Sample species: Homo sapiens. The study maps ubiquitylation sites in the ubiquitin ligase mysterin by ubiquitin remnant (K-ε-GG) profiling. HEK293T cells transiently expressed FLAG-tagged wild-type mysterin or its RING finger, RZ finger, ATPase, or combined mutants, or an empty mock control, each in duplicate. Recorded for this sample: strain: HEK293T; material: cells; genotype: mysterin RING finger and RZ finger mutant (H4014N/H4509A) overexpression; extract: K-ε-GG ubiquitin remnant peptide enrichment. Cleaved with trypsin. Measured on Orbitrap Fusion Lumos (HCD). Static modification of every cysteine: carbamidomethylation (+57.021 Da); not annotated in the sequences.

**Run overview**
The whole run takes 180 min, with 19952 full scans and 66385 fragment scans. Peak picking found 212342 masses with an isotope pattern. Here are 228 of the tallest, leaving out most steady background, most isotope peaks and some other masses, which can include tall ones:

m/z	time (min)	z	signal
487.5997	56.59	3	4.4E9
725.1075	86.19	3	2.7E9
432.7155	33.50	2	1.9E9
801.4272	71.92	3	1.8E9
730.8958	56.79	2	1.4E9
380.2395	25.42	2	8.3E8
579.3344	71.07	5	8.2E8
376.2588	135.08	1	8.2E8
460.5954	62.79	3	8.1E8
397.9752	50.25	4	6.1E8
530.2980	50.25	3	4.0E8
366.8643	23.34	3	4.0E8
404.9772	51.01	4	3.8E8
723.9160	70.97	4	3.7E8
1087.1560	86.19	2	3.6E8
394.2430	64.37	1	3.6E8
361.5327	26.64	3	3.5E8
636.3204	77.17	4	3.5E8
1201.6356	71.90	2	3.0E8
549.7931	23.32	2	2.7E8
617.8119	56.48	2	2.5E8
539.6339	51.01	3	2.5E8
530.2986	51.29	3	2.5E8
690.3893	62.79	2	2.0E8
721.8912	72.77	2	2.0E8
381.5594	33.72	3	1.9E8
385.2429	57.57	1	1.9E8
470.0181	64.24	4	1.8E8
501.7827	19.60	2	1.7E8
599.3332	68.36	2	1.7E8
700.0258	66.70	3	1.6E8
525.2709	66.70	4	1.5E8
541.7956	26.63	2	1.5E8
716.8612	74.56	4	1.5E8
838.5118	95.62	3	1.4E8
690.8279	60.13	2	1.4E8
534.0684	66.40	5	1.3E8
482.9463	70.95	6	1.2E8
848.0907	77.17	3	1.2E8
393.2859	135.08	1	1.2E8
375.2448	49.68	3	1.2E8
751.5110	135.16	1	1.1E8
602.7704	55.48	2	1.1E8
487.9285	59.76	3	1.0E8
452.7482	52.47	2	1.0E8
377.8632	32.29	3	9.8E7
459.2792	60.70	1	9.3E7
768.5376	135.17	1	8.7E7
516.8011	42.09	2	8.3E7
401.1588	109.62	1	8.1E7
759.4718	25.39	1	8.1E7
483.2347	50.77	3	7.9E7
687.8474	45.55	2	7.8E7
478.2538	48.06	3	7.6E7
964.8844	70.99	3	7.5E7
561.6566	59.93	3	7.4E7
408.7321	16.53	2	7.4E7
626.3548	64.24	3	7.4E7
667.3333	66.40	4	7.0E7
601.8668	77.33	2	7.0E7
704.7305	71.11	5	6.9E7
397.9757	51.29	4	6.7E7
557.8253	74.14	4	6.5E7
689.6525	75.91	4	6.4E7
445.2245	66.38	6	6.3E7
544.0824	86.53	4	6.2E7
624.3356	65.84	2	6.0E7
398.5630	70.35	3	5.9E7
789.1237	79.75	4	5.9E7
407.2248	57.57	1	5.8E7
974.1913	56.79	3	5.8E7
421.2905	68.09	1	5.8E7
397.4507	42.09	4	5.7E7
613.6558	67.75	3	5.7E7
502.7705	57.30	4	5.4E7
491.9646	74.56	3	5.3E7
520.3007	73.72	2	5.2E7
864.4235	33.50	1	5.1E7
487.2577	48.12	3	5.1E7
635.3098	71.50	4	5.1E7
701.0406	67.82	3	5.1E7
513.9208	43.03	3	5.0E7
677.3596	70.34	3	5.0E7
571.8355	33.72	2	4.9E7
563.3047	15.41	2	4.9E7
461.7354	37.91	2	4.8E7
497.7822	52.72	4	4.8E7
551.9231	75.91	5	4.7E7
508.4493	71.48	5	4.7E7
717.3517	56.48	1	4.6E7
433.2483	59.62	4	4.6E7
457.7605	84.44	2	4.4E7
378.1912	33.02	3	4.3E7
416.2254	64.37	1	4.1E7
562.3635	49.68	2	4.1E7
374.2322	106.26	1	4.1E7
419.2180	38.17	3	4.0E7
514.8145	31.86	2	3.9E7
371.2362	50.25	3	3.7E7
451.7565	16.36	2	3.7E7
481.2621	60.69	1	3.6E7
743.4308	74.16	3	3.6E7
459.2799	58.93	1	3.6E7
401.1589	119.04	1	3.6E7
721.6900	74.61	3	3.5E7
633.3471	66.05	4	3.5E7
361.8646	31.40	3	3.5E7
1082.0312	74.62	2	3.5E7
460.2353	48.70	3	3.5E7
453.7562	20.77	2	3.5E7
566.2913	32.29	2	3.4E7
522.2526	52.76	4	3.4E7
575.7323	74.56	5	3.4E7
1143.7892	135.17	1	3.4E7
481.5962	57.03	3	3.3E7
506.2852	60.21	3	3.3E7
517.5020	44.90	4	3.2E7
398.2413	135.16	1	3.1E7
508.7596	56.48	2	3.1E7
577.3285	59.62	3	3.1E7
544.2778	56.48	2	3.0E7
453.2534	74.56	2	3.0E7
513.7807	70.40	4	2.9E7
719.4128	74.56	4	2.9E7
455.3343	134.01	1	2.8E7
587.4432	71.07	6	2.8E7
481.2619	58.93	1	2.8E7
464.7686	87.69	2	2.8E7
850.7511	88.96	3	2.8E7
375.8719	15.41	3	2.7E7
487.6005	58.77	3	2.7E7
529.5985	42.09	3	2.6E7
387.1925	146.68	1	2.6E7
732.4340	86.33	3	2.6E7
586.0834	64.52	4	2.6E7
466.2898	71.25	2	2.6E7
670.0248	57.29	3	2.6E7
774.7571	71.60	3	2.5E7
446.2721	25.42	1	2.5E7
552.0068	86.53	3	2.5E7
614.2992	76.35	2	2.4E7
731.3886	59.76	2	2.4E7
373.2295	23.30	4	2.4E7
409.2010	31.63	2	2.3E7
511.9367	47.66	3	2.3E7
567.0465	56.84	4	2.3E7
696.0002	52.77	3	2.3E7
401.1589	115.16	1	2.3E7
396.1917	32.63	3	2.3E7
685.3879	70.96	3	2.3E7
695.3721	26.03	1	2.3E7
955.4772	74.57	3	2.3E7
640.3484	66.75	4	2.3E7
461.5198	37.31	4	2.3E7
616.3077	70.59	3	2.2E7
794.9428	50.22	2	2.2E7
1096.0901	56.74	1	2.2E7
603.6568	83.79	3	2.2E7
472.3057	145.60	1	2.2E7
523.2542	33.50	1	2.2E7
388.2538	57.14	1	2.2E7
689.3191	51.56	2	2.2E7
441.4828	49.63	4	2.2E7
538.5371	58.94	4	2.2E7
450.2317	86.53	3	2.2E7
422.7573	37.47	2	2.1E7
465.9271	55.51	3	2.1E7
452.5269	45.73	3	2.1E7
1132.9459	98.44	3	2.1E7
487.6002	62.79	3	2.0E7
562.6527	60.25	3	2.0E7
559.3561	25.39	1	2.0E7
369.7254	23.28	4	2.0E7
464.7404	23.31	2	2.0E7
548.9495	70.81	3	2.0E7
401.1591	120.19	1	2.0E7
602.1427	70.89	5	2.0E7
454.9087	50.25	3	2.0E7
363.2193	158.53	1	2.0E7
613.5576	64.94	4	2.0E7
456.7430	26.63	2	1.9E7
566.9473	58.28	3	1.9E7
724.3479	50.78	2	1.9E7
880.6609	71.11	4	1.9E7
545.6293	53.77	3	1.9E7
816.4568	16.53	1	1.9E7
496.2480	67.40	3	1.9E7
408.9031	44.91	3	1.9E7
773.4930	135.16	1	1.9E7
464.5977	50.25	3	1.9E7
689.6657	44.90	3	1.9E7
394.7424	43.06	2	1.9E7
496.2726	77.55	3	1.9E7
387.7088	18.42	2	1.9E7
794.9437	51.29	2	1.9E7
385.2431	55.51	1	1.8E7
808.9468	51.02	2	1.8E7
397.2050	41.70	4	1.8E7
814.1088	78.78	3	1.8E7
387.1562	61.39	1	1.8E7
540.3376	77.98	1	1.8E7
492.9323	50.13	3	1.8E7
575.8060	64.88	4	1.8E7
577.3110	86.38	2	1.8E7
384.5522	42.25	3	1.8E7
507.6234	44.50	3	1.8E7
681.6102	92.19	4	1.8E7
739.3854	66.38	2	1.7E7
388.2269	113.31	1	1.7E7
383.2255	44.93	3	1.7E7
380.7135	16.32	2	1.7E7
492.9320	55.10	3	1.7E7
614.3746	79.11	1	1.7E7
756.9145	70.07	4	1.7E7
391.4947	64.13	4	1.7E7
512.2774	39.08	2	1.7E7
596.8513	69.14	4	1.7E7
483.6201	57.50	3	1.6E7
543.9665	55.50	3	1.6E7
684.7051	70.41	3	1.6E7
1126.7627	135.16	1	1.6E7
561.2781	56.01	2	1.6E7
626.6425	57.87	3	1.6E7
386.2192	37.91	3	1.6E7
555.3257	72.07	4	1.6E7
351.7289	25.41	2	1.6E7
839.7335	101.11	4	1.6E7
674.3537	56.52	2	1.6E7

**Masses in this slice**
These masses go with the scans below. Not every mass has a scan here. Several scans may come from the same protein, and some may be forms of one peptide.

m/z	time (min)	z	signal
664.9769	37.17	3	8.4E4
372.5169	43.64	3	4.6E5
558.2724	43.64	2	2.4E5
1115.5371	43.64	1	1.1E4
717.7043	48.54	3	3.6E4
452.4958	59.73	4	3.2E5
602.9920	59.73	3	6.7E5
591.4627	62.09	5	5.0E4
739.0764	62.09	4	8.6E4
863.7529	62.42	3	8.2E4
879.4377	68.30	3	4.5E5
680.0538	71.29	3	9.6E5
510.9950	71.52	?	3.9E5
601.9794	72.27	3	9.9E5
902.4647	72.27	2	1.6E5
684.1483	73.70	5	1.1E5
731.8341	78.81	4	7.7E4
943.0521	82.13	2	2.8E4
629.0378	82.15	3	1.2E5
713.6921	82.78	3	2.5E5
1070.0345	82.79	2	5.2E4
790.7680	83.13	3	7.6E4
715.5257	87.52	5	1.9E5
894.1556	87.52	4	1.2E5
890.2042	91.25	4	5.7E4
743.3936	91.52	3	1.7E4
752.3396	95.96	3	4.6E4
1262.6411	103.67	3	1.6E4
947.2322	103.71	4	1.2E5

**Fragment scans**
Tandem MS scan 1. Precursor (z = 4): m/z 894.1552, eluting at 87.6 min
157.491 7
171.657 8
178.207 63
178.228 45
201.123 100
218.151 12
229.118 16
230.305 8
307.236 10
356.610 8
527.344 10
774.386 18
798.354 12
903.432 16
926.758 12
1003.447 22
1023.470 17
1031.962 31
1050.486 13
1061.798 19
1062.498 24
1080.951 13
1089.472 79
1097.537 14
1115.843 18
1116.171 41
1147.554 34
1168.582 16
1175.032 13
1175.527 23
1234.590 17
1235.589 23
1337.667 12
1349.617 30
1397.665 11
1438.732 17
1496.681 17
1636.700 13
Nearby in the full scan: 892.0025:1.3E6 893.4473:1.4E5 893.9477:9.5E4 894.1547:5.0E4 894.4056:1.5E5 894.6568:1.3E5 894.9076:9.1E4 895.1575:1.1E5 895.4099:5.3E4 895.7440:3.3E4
Assignment: DIYDKYGK[GG]EGLN[Deamidated]GGGGGGSHFDSPFEFGFTFR
Chance of being right: 90%
Alternative assignments: none close
Source protein: DnaJ homolog subfamily B member 6 (DNAJB6, O75190)
Labelled peaks: {"a2": 201.123, "b2": 229.118, "y6": 774.386, "b6": 798.354, "y7": 903.432, "y19(2+)": 1003.447, "y20(2+)": 1031.962, "y8": 1050.486, "y21-NH3(2+)": 1080.951, "y21(2+)": 1089.472, "b8": 1097.537, "y30(3+)": 1115.843, "y30(3+) isotope": 1116.171, "y9": 1147.554, "y10": 1234.590, "y10 isotope": 1235.589, "y11": 1349.617, "y12": 1496.681}

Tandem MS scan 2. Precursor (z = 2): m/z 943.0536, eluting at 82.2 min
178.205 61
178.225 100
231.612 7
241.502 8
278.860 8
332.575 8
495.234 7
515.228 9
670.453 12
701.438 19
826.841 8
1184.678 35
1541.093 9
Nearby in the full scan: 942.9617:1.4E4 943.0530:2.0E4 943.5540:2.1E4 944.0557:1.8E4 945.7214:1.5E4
Assignment: K[GG]IVFVPGCSIPLTIVK
Chance of being right: 60%
Alternative assignments: something unlisted (40%)
Source protein: Arginine--tRNA ligase, cytoplasmic (RARS1, P54136), if the peptide is right
Labelled peaks: {"int. PGCSI": 515.228, "y6": 670.453, "b5": 701.438, "y11": 1184.678}

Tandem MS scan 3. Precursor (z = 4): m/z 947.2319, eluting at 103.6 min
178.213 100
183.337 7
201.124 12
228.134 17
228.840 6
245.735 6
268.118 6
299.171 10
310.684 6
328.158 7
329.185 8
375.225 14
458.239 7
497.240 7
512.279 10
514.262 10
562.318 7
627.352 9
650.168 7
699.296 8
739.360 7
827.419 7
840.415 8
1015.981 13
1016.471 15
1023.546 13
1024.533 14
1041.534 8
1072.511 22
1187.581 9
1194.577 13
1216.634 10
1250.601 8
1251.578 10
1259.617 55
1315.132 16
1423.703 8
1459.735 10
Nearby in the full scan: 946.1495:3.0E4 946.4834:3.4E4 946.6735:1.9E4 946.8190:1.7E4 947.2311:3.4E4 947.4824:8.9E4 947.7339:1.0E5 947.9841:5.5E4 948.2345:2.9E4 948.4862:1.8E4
Assignment: LNATNIELATVQPGQNFHMFTK[GG]EELEEVIKDI
Chance of being right: 90%
Alternative assignments: none close
Source protein: Proteasome subunit alpha type-5 (PSMA5, P28066)
Labelled peaks: {"b2": 228.134, "b3": 299.171, "int. TNI": 329.185, "y3": 375.225, "b5-NH3": 497.240, "b5": 514.262, "b6": 627.352, "b7-NH3": 739.360, "b10-H2O": 1023.546, "b10-NH3": 1024.533, "y10": 1216.634, "y20(2+)": 1259.617, "y21-NH3(2+)": 1315.132, "y23(2+)": 1423.703}

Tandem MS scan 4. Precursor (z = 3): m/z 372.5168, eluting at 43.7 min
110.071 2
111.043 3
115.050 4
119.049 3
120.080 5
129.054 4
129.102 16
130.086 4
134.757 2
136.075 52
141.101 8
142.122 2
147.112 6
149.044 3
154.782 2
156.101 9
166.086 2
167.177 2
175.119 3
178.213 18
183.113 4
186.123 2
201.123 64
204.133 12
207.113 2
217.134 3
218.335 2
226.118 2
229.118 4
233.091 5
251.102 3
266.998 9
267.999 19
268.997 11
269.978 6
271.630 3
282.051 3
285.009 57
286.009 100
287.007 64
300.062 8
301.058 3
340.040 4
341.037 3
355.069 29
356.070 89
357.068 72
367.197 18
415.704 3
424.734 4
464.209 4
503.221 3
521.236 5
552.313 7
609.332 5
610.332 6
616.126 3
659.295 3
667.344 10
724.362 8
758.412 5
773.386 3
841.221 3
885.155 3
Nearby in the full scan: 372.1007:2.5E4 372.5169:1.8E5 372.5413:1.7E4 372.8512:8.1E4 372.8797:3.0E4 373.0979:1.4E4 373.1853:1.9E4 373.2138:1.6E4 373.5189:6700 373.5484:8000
Assignment: DIYDK[GG]YGK
Chance of being right: 99%
Alternative assignments: none close
Source protein: DnaJ homolog subfamily B member 6 (DNAJB6, O75190)
Labelled peaks: {"y1-H2O": 129.102, "y1-NH3": 130.086, "Y immonium": 136.075, "y1": 147.112, "y2-H2O": 186.123, "a2": 201.123, "y2": 204.133, "b2": 229.118, "y3": 367.197, "int. YDK[GG]": 521.236, "y4": 609.332, "y5": 724.362}

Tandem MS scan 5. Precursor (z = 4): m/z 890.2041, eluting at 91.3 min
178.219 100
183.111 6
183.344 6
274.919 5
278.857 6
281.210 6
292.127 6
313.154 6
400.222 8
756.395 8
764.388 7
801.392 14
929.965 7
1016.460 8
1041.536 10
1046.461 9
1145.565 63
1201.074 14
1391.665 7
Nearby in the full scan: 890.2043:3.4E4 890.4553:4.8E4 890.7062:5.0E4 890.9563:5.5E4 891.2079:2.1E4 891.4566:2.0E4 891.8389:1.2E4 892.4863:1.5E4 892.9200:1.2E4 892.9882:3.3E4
Assignment: LNATNIELATVQPGQNFHMFTK[GG]EELEEVIK
Chance of being right: 50%
Alternative assignments: LNATNIELATVQPGQNFHMFTKEELEEVIK[GG] (10%); something unlisted (40%)
Source protein: Proteasome subunit alpha type-5 (PSMA5, P28066), if the peptide is right
Labelled peaks for the leading candidate: {"b4": 400.222, "b7": 756.395, "y18(2+)": 1145.565, "y19-NH3(2+)": 1201.074}

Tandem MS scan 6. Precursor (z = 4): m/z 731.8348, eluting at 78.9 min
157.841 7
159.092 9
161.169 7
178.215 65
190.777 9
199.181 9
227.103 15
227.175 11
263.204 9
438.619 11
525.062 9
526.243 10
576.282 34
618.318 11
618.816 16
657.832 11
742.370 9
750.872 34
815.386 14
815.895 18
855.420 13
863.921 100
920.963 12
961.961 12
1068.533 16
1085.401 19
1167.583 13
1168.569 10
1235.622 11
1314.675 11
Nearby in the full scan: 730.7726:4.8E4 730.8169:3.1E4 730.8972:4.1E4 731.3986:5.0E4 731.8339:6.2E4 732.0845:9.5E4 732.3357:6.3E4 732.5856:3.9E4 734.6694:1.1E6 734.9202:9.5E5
Assignment: YTFNEDEGELPEWFVQEEK[GG]QHR
Chance of being right: 90%
Alternative assignments: none close
Source protein: pre-rRNA 2'-O-ribose RNA methyltransferase FTSJ3 (FTSJ3, Q8IY81)
Labelled peaks: {"W immonium": 159.092, "int. PE": 227.103, "y7-NH3(2+)": 526.243, "y12(3+)": 576.282, "y9(2+)": 657.832, "y10-NH3(2+)": 742.370, "y10(2+)": 750.872, "y11(2+)": 815.386, "y11(2+) isotope": 815.895, "y12-NH3(2+)": 855.420, "y12(2+)": 863.921, "y7": 1068.533, "b9": 1085.401, "y8": 1167.583, "y9": 1314.675}

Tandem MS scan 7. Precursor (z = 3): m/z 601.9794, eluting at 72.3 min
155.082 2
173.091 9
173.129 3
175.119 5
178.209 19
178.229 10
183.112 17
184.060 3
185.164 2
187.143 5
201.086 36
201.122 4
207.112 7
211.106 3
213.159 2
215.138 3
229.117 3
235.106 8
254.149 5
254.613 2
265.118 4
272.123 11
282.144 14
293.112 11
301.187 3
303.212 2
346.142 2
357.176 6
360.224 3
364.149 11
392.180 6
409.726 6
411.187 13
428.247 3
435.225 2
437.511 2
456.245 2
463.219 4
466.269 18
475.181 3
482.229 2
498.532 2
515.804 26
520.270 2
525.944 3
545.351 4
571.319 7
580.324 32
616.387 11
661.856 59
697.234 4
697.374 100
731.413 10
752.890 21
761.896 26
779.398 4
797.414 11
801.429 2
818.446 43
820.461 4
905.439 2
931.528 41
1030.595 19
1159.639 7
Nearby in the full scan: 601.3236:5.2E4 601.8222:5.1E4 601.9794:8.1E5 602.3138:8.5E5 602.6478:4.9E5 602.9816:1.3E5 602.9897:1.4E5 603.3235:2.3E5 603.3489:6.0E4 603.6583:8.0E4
Assignment: [Gln->pyro-Glu]-QVAEAYEVLSDAK[GG]KR
Chance of being right: 85%
Alternative assignments: [Gln->pyro-Glu]-QVAEAYEVLSDAKK[GG]R (10%)
Source protein: DnaJ homolog subfamily B member 6 (DNAJB6, O75190) (or a close relative)
Labelled peaks for the leading candidate: {"int. AE-CO": 173.091, "int. LS-CO": 173.129, "y1": 175.119, "a2": 183.112, "int. VL-CO": 185.164, "int. AE": 201.086, "int. LS": 201.122, "int. AY-CO": 207.112, "b2": 211.106, "int. VL": 213.159, "int. EV": 229.117, "int. AY": 235.106, "a3": 254.149, "b3-NH3": 265.118, "int. AEA": 272.123, "b3": 282.144, "int. YE": 293.112, "y2": 303.212, "int. EAY": 364.149, "int. YEV": 392.180, "y6(2+)": 409.726, "b4": 411.187, "int. AYEV": 463.219, "y7(2+)": 466.269, "b5": 482.229, "y8(2+)": 515.804, "y3": 545.351, "y9-H2O(2+)": 571.319, "y9(2+)": 580.324, "y4": 616.387, "y10(2+)": 661.856, "y11(2+)": 697.374, "y5": 731.413, "y12-H2O(2+)": 752.890, "y12(2+)": 761.896, "y13(2+)": 797.414, "y6": 818.446, "y7": 931.528, "y8": 1030.595, "y9": 1159.639}

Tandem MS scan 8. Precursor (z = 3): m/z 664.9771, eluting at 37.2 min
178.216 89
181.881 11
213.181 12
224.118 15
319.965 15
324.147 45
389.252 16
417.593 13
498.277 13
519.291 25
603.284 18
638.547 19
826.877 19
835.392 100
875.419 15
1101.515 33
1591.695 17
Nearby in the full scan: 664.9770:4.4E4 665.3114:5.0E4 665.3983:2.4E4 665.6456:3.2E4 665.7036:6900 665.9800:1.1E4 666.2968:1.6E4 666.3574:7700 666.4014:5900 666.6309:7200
Assignment: WHPDK[GG]NPENKEEAER
Chance of being right: 60%
Alternative assignments: something unlisted (40%)
Source protein: DnaJ homolog subfamily B member 6 (DNAJB6, O75190) (or a close relative), if the peptide is right
Labelled peaks: {"b2": 324.147, "y13-NH3(2+)": 826.877, "y13(2+)": 835.392, "y7": 875.419, "y9": 1101.515}

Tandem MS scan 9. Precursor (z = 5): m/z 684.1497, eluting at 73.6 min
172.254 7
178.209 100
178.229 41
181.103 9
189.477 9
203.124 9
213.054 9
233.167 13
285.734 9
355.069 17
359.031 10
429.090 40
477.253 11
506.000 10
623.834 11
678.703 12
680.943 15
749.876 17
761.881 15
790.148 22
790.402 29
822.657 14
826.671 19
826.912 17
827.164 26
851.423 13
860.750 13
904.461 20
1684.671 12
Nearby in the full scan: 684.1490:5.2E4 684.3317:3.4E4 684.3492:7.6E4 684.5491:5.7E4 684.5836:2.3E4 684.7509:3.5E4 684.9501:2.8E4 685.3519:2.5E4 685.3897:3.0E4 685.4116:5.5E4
Assignment: not identified

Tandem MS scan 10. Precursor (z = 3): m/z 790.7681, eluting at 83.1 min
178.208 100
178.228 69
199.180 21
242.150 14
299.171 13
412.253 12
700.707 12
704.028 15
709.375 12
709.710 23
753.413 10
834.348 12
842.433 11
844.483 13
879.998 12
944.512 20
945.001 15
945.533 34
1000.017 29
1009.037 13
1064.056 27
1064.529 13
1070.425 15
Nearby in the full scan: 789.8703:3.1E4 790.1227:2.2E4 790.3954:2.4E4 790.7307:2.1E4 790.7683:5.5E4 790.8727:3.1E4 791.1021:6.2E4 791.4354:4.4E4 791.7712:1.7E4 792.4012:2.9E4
Assignment: LLQQEEEIK[GG]SLTAEIDRLK
Chance of being right: 60%
Alternative assignments: something unlisted (40%)
Source protein: Arginine--tRNA ligase, cytoplasmic (RARS1, P54136), if the peptide is right
Labelled peaks: {"a2": 199.180, "y7": 844.483, "y14(2+)": 879.998, "y15(2+)": 944.512, "y8": 945.533, "y16-NH3(2+)": 1000.017, "y17-NH3(2+)": 1064.056}

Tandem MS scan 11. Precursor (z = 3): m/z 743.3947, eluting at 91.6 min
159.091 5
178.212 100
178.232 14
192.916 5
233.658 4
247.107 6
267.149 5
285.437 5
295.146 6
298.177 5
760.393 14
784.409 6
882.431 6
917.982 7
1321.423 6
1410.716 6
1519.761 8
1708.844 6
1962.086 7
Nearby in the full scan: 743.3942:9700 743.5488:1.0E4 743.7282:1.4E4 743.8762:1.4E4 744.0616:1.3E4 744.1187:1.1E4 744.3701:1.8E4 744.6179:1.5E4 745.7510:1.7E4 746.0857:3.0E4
Assignment: FFVTTLPAFFHAK[GG]DGIFR
Chance of being right: 60%
Alternative assignments: something unlisted (40%)
Source protein: Thioredoxin-related transmembrane protein 4 (TMX4, Q9H1E5), if the peptide is right
Labelled peaks: {"a2": 267.149, "b2": 295.146, "y12(2+)": 760.393, "y15(2+)": 917.982, "y12": 1519.761}

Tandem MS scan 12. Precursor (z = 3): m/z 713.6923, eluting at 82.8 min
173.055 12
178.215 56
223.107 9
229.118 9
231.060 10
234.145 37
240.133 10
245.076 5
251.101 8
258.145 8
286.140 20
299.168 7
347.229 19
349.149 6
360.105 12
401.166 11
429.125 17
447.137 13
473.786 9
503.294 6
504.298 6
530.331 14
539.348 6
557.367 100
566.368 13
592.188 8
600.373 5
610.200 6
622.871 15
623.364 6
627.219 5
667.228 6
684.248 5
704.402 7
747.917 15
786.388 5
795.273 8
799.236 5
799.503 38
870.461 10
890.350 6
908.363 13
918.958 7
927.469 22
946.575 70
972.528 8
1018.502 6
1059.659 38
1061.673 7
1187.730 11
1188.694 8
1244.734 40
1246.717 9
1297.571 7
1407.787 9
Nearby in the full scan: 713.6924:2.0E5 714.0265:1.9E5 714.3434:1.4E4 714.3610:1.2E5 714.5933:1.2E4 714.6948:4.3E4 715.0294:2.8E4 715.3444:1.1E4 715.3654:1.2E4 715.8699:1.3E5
Assignment: DGIDDESYGQIFK[GG]PIISK
Chance of being right: 99%
Alternative assignments: none close
Source protein: Histone deacetylase 2 (HDAC2, Q92769)
Labelled peaks: {"b2": 173.055, "int. SY-CO": 223.107, "int. ID": 229.118, "int. DD": 231.060, "y2": 234.145, "int. DE": 245.076, "int. SY": 251.101, "a3": 258.145, "b3": 286.140, "y3": 347.229, "int. YGQ": 349.149, "int. DDE": 360.105, "b4": 401.166, "int. DDES": 447.137, "y7(2+)": 473.786, "int. IFK[GG]": 503.294, "y8(2+)": 530.331, "y5-H2O": 539.348, "y5": 557.367, "int. K[GG]PII": 566.368, "y10(2+)": 622.871, "b6-H2O": 627.219, "y11(2+)": 704.402, "y12(2+)": 747.917, "y6": 799.503, "y15-NH3(2+)": 918.958, "y15(2+)": 927.469, "y7": 946.575, "y8": 1059.659, "y9": 1187.730, "y10": 1244.734, "y11": 1407.787}

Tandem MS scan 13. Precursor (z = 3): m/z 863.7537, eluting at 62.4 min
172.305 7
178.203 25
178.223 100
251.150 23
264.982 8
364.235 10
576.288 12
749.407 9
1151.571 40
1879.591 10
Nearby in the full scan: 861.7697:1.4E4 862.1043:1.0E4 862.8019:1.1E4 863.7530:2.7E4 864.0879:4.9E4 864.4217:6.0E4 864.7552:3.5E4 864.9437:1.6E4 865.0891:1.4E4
Assignment: LHISPSNMTNQNTPEYMEK[GG]IK
Chance of being right: 55%
Alternative assignments: something unlisted (45%)
Source protein: Histone deacetylase 2 (HDAC2, Q92769), if the peptide is right
Labelled peaks: {"b2": 251.150, "b3": 364.235, "y8(2+)": 576.288, "b7": 749.407, "y8": 1151.571}

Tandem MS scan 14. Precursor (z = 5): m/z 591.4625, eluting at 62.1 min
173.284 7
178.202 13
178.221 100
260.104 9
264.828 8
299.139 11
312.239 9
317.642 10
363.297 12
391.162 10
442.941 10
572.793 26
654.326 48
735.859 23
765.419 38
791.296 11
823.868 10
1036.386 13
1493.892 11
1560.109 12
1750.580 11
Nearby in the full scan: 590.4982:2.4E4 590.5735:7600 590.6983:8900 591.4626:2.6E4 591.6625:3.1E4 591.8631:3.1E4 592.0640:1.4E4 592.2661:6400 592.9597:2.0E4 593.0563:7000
Assignment: VCYYYDGDIGNYYYGQGHPMKPHR
Chance of being right: 90%
Alternative assignments: none close
Source protein: Histone deacetylase 2 (HDAC2, Q92769)
Labelled peaks: {"b2": 260.104, "y10(2+)": 572.793, "y11(2+)": 654.326, "y12(2+)": 735.859, "y6": 765.419, "b8": 1036.386}

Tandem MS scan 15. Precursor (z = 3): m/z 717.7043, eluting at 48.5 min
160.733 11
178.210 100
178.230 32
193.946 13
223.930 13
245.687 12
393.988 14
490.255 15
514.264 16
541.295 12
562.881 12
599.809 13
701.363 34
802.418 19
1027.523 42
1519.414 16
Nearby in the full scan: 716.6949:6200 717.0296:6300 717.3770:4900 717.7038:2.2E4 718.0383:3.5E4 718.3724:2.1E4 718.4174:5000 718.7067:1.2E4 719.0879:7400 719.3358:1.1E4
Assignment: QQQQK[GG]QQLPQTPPSCLK
Chance of being right: 60%
Alternative assignments: something unlisted (40%)
Source protein: pre-rRNA 2'-O-ribose RNA methyltransferase FTSJ3 (FTSJ3, Q8IY81), if the peptide is right
Labelled peaks: {"y9(2+)": 514.264, "y6": 701.363, "y7": 802.418, "y9": 1027.523}

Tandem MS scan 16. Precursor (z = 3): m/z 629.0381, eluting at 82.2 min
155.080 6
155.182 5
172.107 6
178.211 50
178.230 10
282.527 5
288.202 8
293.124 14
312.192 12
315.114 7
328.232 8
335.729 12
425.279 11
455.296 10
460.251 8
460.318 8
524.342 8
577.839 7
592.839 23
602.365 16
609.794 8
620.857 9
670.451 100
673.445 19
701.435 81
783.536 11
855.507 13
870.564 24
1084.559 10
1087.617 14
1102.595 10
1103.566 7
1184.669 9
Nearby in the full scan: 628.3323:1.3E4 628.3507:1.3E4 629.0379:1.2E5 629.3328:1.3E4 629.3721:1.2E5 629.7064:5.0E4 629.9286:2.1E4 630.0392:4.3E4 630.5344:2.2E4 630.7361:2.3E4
Assignment: K[GG]IVFVPGCSIPLTIVK
Chance of being right: 99%
Alternative assignments: none close
Source protein: Arginine--tRNA ligase, cytoplasmic (RARS1, P54136)
Labelled peaks: {"int. PG": 155.080, "int. PLT": 312.192, "int. PGC": 315.114, "a2": 328.232, "y6(2+)": 335.729, "int. IPLT": 425.279, "b3": 455.296, "int. PLTIV": 524.342, "y11(2+)": 592.839, "b4": 602.365, "y6": 670.451, "b5": 701.435, "y7": 783.536, "b7": 855.507, "y8": 870.564, "b9-H2O": 1084.559, "y10": 1087.617, "y11": 1184.669}

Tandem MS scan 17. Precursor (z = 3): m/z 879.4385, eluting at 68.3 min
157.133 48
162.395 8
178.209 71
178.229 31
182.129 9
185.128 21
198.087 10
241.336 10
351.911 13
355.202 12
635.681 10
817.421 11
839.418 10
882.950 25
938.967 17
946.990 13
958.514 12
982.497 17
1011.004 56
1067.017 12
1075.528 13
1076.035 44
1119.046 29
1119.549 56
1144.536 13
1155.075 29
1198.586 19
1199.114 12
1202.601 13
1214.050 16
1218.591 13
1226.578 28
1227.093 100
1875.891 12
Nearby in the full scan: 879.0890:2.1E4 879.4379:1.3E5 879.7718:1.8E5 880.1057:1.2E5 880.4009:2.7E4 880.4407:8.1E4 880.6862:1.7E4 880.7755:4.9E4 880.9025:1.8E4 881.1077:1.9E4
Assignment: AIGSASEGAQSSLQEVYHKSMTLK[GG]
Chance of being right: 70%
Alternative assignments: AIGSASEGAQSSLQEVYHK[GG]SMTLK (20%)
Source protein: Proteasome subunit alpha type-5 (PSMA5, P28066)
Labelled peaks for the leading candidate: {"a2": 157.133, "b2": 185.128, "y14(2+)": 882.950, "y7": 958.514, "y16(2+)": 982.497, "y17(2+)": 1011.004, "y18-NH3(2+)": 1067.017, "y18(2+)": 1075.528, "y19(2+)": 1119.046, "y19(2+) isotope": 1119.549, "y22(2+)": 1226.578}

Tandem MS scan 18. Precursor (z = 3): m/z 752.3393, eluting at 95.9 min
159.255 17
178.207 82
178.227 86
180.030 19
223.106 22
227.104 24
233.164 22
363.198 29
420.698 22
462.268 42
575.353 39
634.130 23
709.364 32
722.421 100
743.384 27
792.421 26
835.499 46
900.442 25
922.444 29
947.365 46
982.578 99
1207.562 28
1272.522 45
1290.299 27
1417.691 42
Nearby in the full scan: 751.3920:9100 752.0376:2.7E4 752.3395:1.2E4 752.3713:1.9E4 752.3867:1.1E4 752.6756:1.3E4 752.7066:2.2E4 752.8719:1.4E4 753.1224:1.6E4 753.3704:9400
Assignment: ACDESFQPLGDIMK[GG]MWGR
Chance of being right: 60%
Alternative assignments: something unlisted (40%)
Source protein: GRB10-interacting GYF protein 2 (GIGYF2, Q6Y7W6), if the peptide is right
Labelled peaks: {"y11(2+)": 709.364, "y6": 922.444, "y9": 1207.562, "y11": 1417.691}

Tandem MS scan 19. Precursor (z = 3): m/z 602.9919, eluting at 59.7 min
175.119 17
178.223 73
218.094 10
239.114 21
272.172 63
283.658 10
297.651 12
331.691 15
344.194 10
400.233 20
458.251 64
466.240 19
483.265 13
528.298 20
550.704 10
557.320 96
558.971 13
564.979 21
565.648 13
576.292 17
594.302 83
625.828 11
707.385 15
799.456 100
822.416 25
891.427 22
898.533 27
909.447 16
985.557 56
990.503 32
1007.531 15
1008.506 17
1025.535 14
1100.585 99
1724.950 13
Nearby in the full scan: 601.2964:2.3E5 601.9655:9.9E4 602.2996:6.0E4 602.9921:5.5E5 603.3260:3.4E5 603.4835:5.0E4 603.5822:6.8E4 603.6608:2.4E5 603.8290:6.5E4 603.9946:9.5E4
Assignment: HTLNQIDSVK[GG]VWPR
Chance of being right: 99%
Alternative assignments: none close
Source protein: Alpha-2-HS-glycoprotein (AHSG, P12763, Bos taurus), a common contaminant
Labelled peaks: {"y1": 175.119, "b2": 239.114, "y2": 272.172, "b5(2+)": 297.651, "y5(2+)": 400.233, "y3": 458.251, "b4": 466.240, "y4": 557.320, "b5-H2O": 576.292, "b5": 594.302, "b10(2+)": 625.828, "b6": 707.385, "y5": 799.456, "b7": 822.416, "b8-H2O": 891.427, "y6": 898.533, "b8": 909.447, "y7": 985.557, "b9-H2O": 990.503, "b9": 1008.506, "y8": 1100.585}

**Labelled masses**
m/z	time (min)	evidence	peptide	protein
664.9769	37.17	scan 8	WHPDK[GG]NPENKEEAER (uncertain)	DNAJB6 (or a close relative), if the peptide is right
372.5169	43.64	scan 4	DIYDK[GG]YGK	DNAJB6
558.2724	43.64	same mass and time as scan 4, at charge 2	DIYDK[GG]YGK	DNAJB6
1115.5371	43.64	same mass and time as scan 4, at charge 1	DIYDK[GG]YGK	DNAJB6
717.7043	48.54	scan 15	QQQQK[GG]QQLPQTPPSCLK (uncertain)	FTSJ3, if the peptide is right
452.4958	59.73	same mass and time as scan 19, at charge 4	HTLNQIDSVK[GG]VWPR	AHSG of Bos taurus, a contaminant
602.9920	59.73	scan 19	HTLNQIDSVK[GG]VWPR	AHSG of Bos taurus, a contaminant
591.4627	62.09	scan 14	VCYYYDGDIGNYYYGQGHPMKPHR	HDAC2
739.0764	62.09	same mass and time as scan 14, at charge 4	VCYYYDGDIGNYYYGQGHPMKPHR	HDAC2
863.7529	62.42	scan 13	LHISPSNMTNQNTPEYMEK[GG]IK (uncertain)	HDAC2, if the peptide is right
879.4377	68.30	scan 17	AIGSASEGAQSSLQEVYHKSMTLK[GG] (site uncertain)	PSMA5
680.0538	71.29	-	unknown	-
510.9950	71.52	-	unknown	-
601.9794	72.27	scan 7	[Gln->pyro-Glu]-QVAEAYEVLSDAK[GG]KR (site uncertain)	DNAJB6 (or a close relative)
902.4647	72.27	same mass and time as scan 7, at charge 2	[Gln->pyro-Glu]-QVAEAYEVLSDAK[GG]KR (site uncertain)	DNAJB6 (or a close relative)
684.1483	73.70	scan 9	unknown	-
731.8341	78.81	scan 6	YTFNEDEGELPEWFVQEEK[GG]QHR	FTSJ3
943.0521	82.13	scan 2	K[GG]IVFVPGCSIPLTIVK (uncertain)	RARS1, if the peptide is right
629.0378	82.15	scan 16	K[GG]IVFVPGCSIPLTIVK	RARS1
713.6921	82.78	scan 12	DGIDDESYGQIFK[GG]PIISK	HDAC2
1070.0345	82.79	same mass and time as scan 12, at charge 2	DGIDDESYGQIFK[GG]PIISK	HDAC2
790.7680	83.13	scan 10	LLQQEEEIK[GG]SLTAEIDRLK (uncertain)	RARS1, if the peptide is right
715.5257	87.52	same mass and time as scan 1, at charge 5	DIYDKYGK[GG]EGLN[Deamidated]GGGGGGSHFDSPFEFGFTFR	DNAJB6
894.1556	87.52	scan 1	DIYDKYGK[GG]EGLN[Deamidated]GGGGGGSHFDSPFEFGFTFR	DNAJB6
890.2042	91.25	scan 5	LNATNIELATVQPGQNFHMFTK[GG]EELEEVIK (uncertain)	PSMA5, if the peptide is right
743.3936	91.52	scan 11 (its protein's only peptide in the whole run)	FFVTTLPAFFHAK[GG]DGIFR (uncertain)	TMX4, if the peptide is right (rests on one peptide)
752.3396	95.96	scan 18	ACDESFQPLGDIMK[GG]MWGR (uncertain)	GIGYF2, if the peptide is right
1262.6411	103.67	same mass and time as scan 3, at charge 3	LNATNIELATVQPGQNFHMFTK[GG]EELEEVIKDI	PSMA5
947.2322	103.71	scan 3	LNATNIELATVQPGQNFHMFTK[GG]EELEEVIKDI	PSMA5

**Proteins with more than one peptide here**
- Scans 1, 4 and 7: 3 peptides of DnaJ homolog subfamily B member 6 (DNAJB6, O75190). These scans cover residues 48-94 of its 326 residues. 1 of the peptides could also come from a close relative. Scan 8 may belong here too.
- Scans 3 and 17: 2 peptides of Proteasome subunit alpha type-5 (PSMA5, P28066). These scans cover residues 169-192 and 210-241 of its 241 residues. Scan 5 may belong here too.
- Scans 12 and 14: 2 peptides of Histone deacetylase 2 (HDAC2, Q92769). These scans cover residues 12-35 and 231-248 of its 488 residues. Scan 13 may belong here too.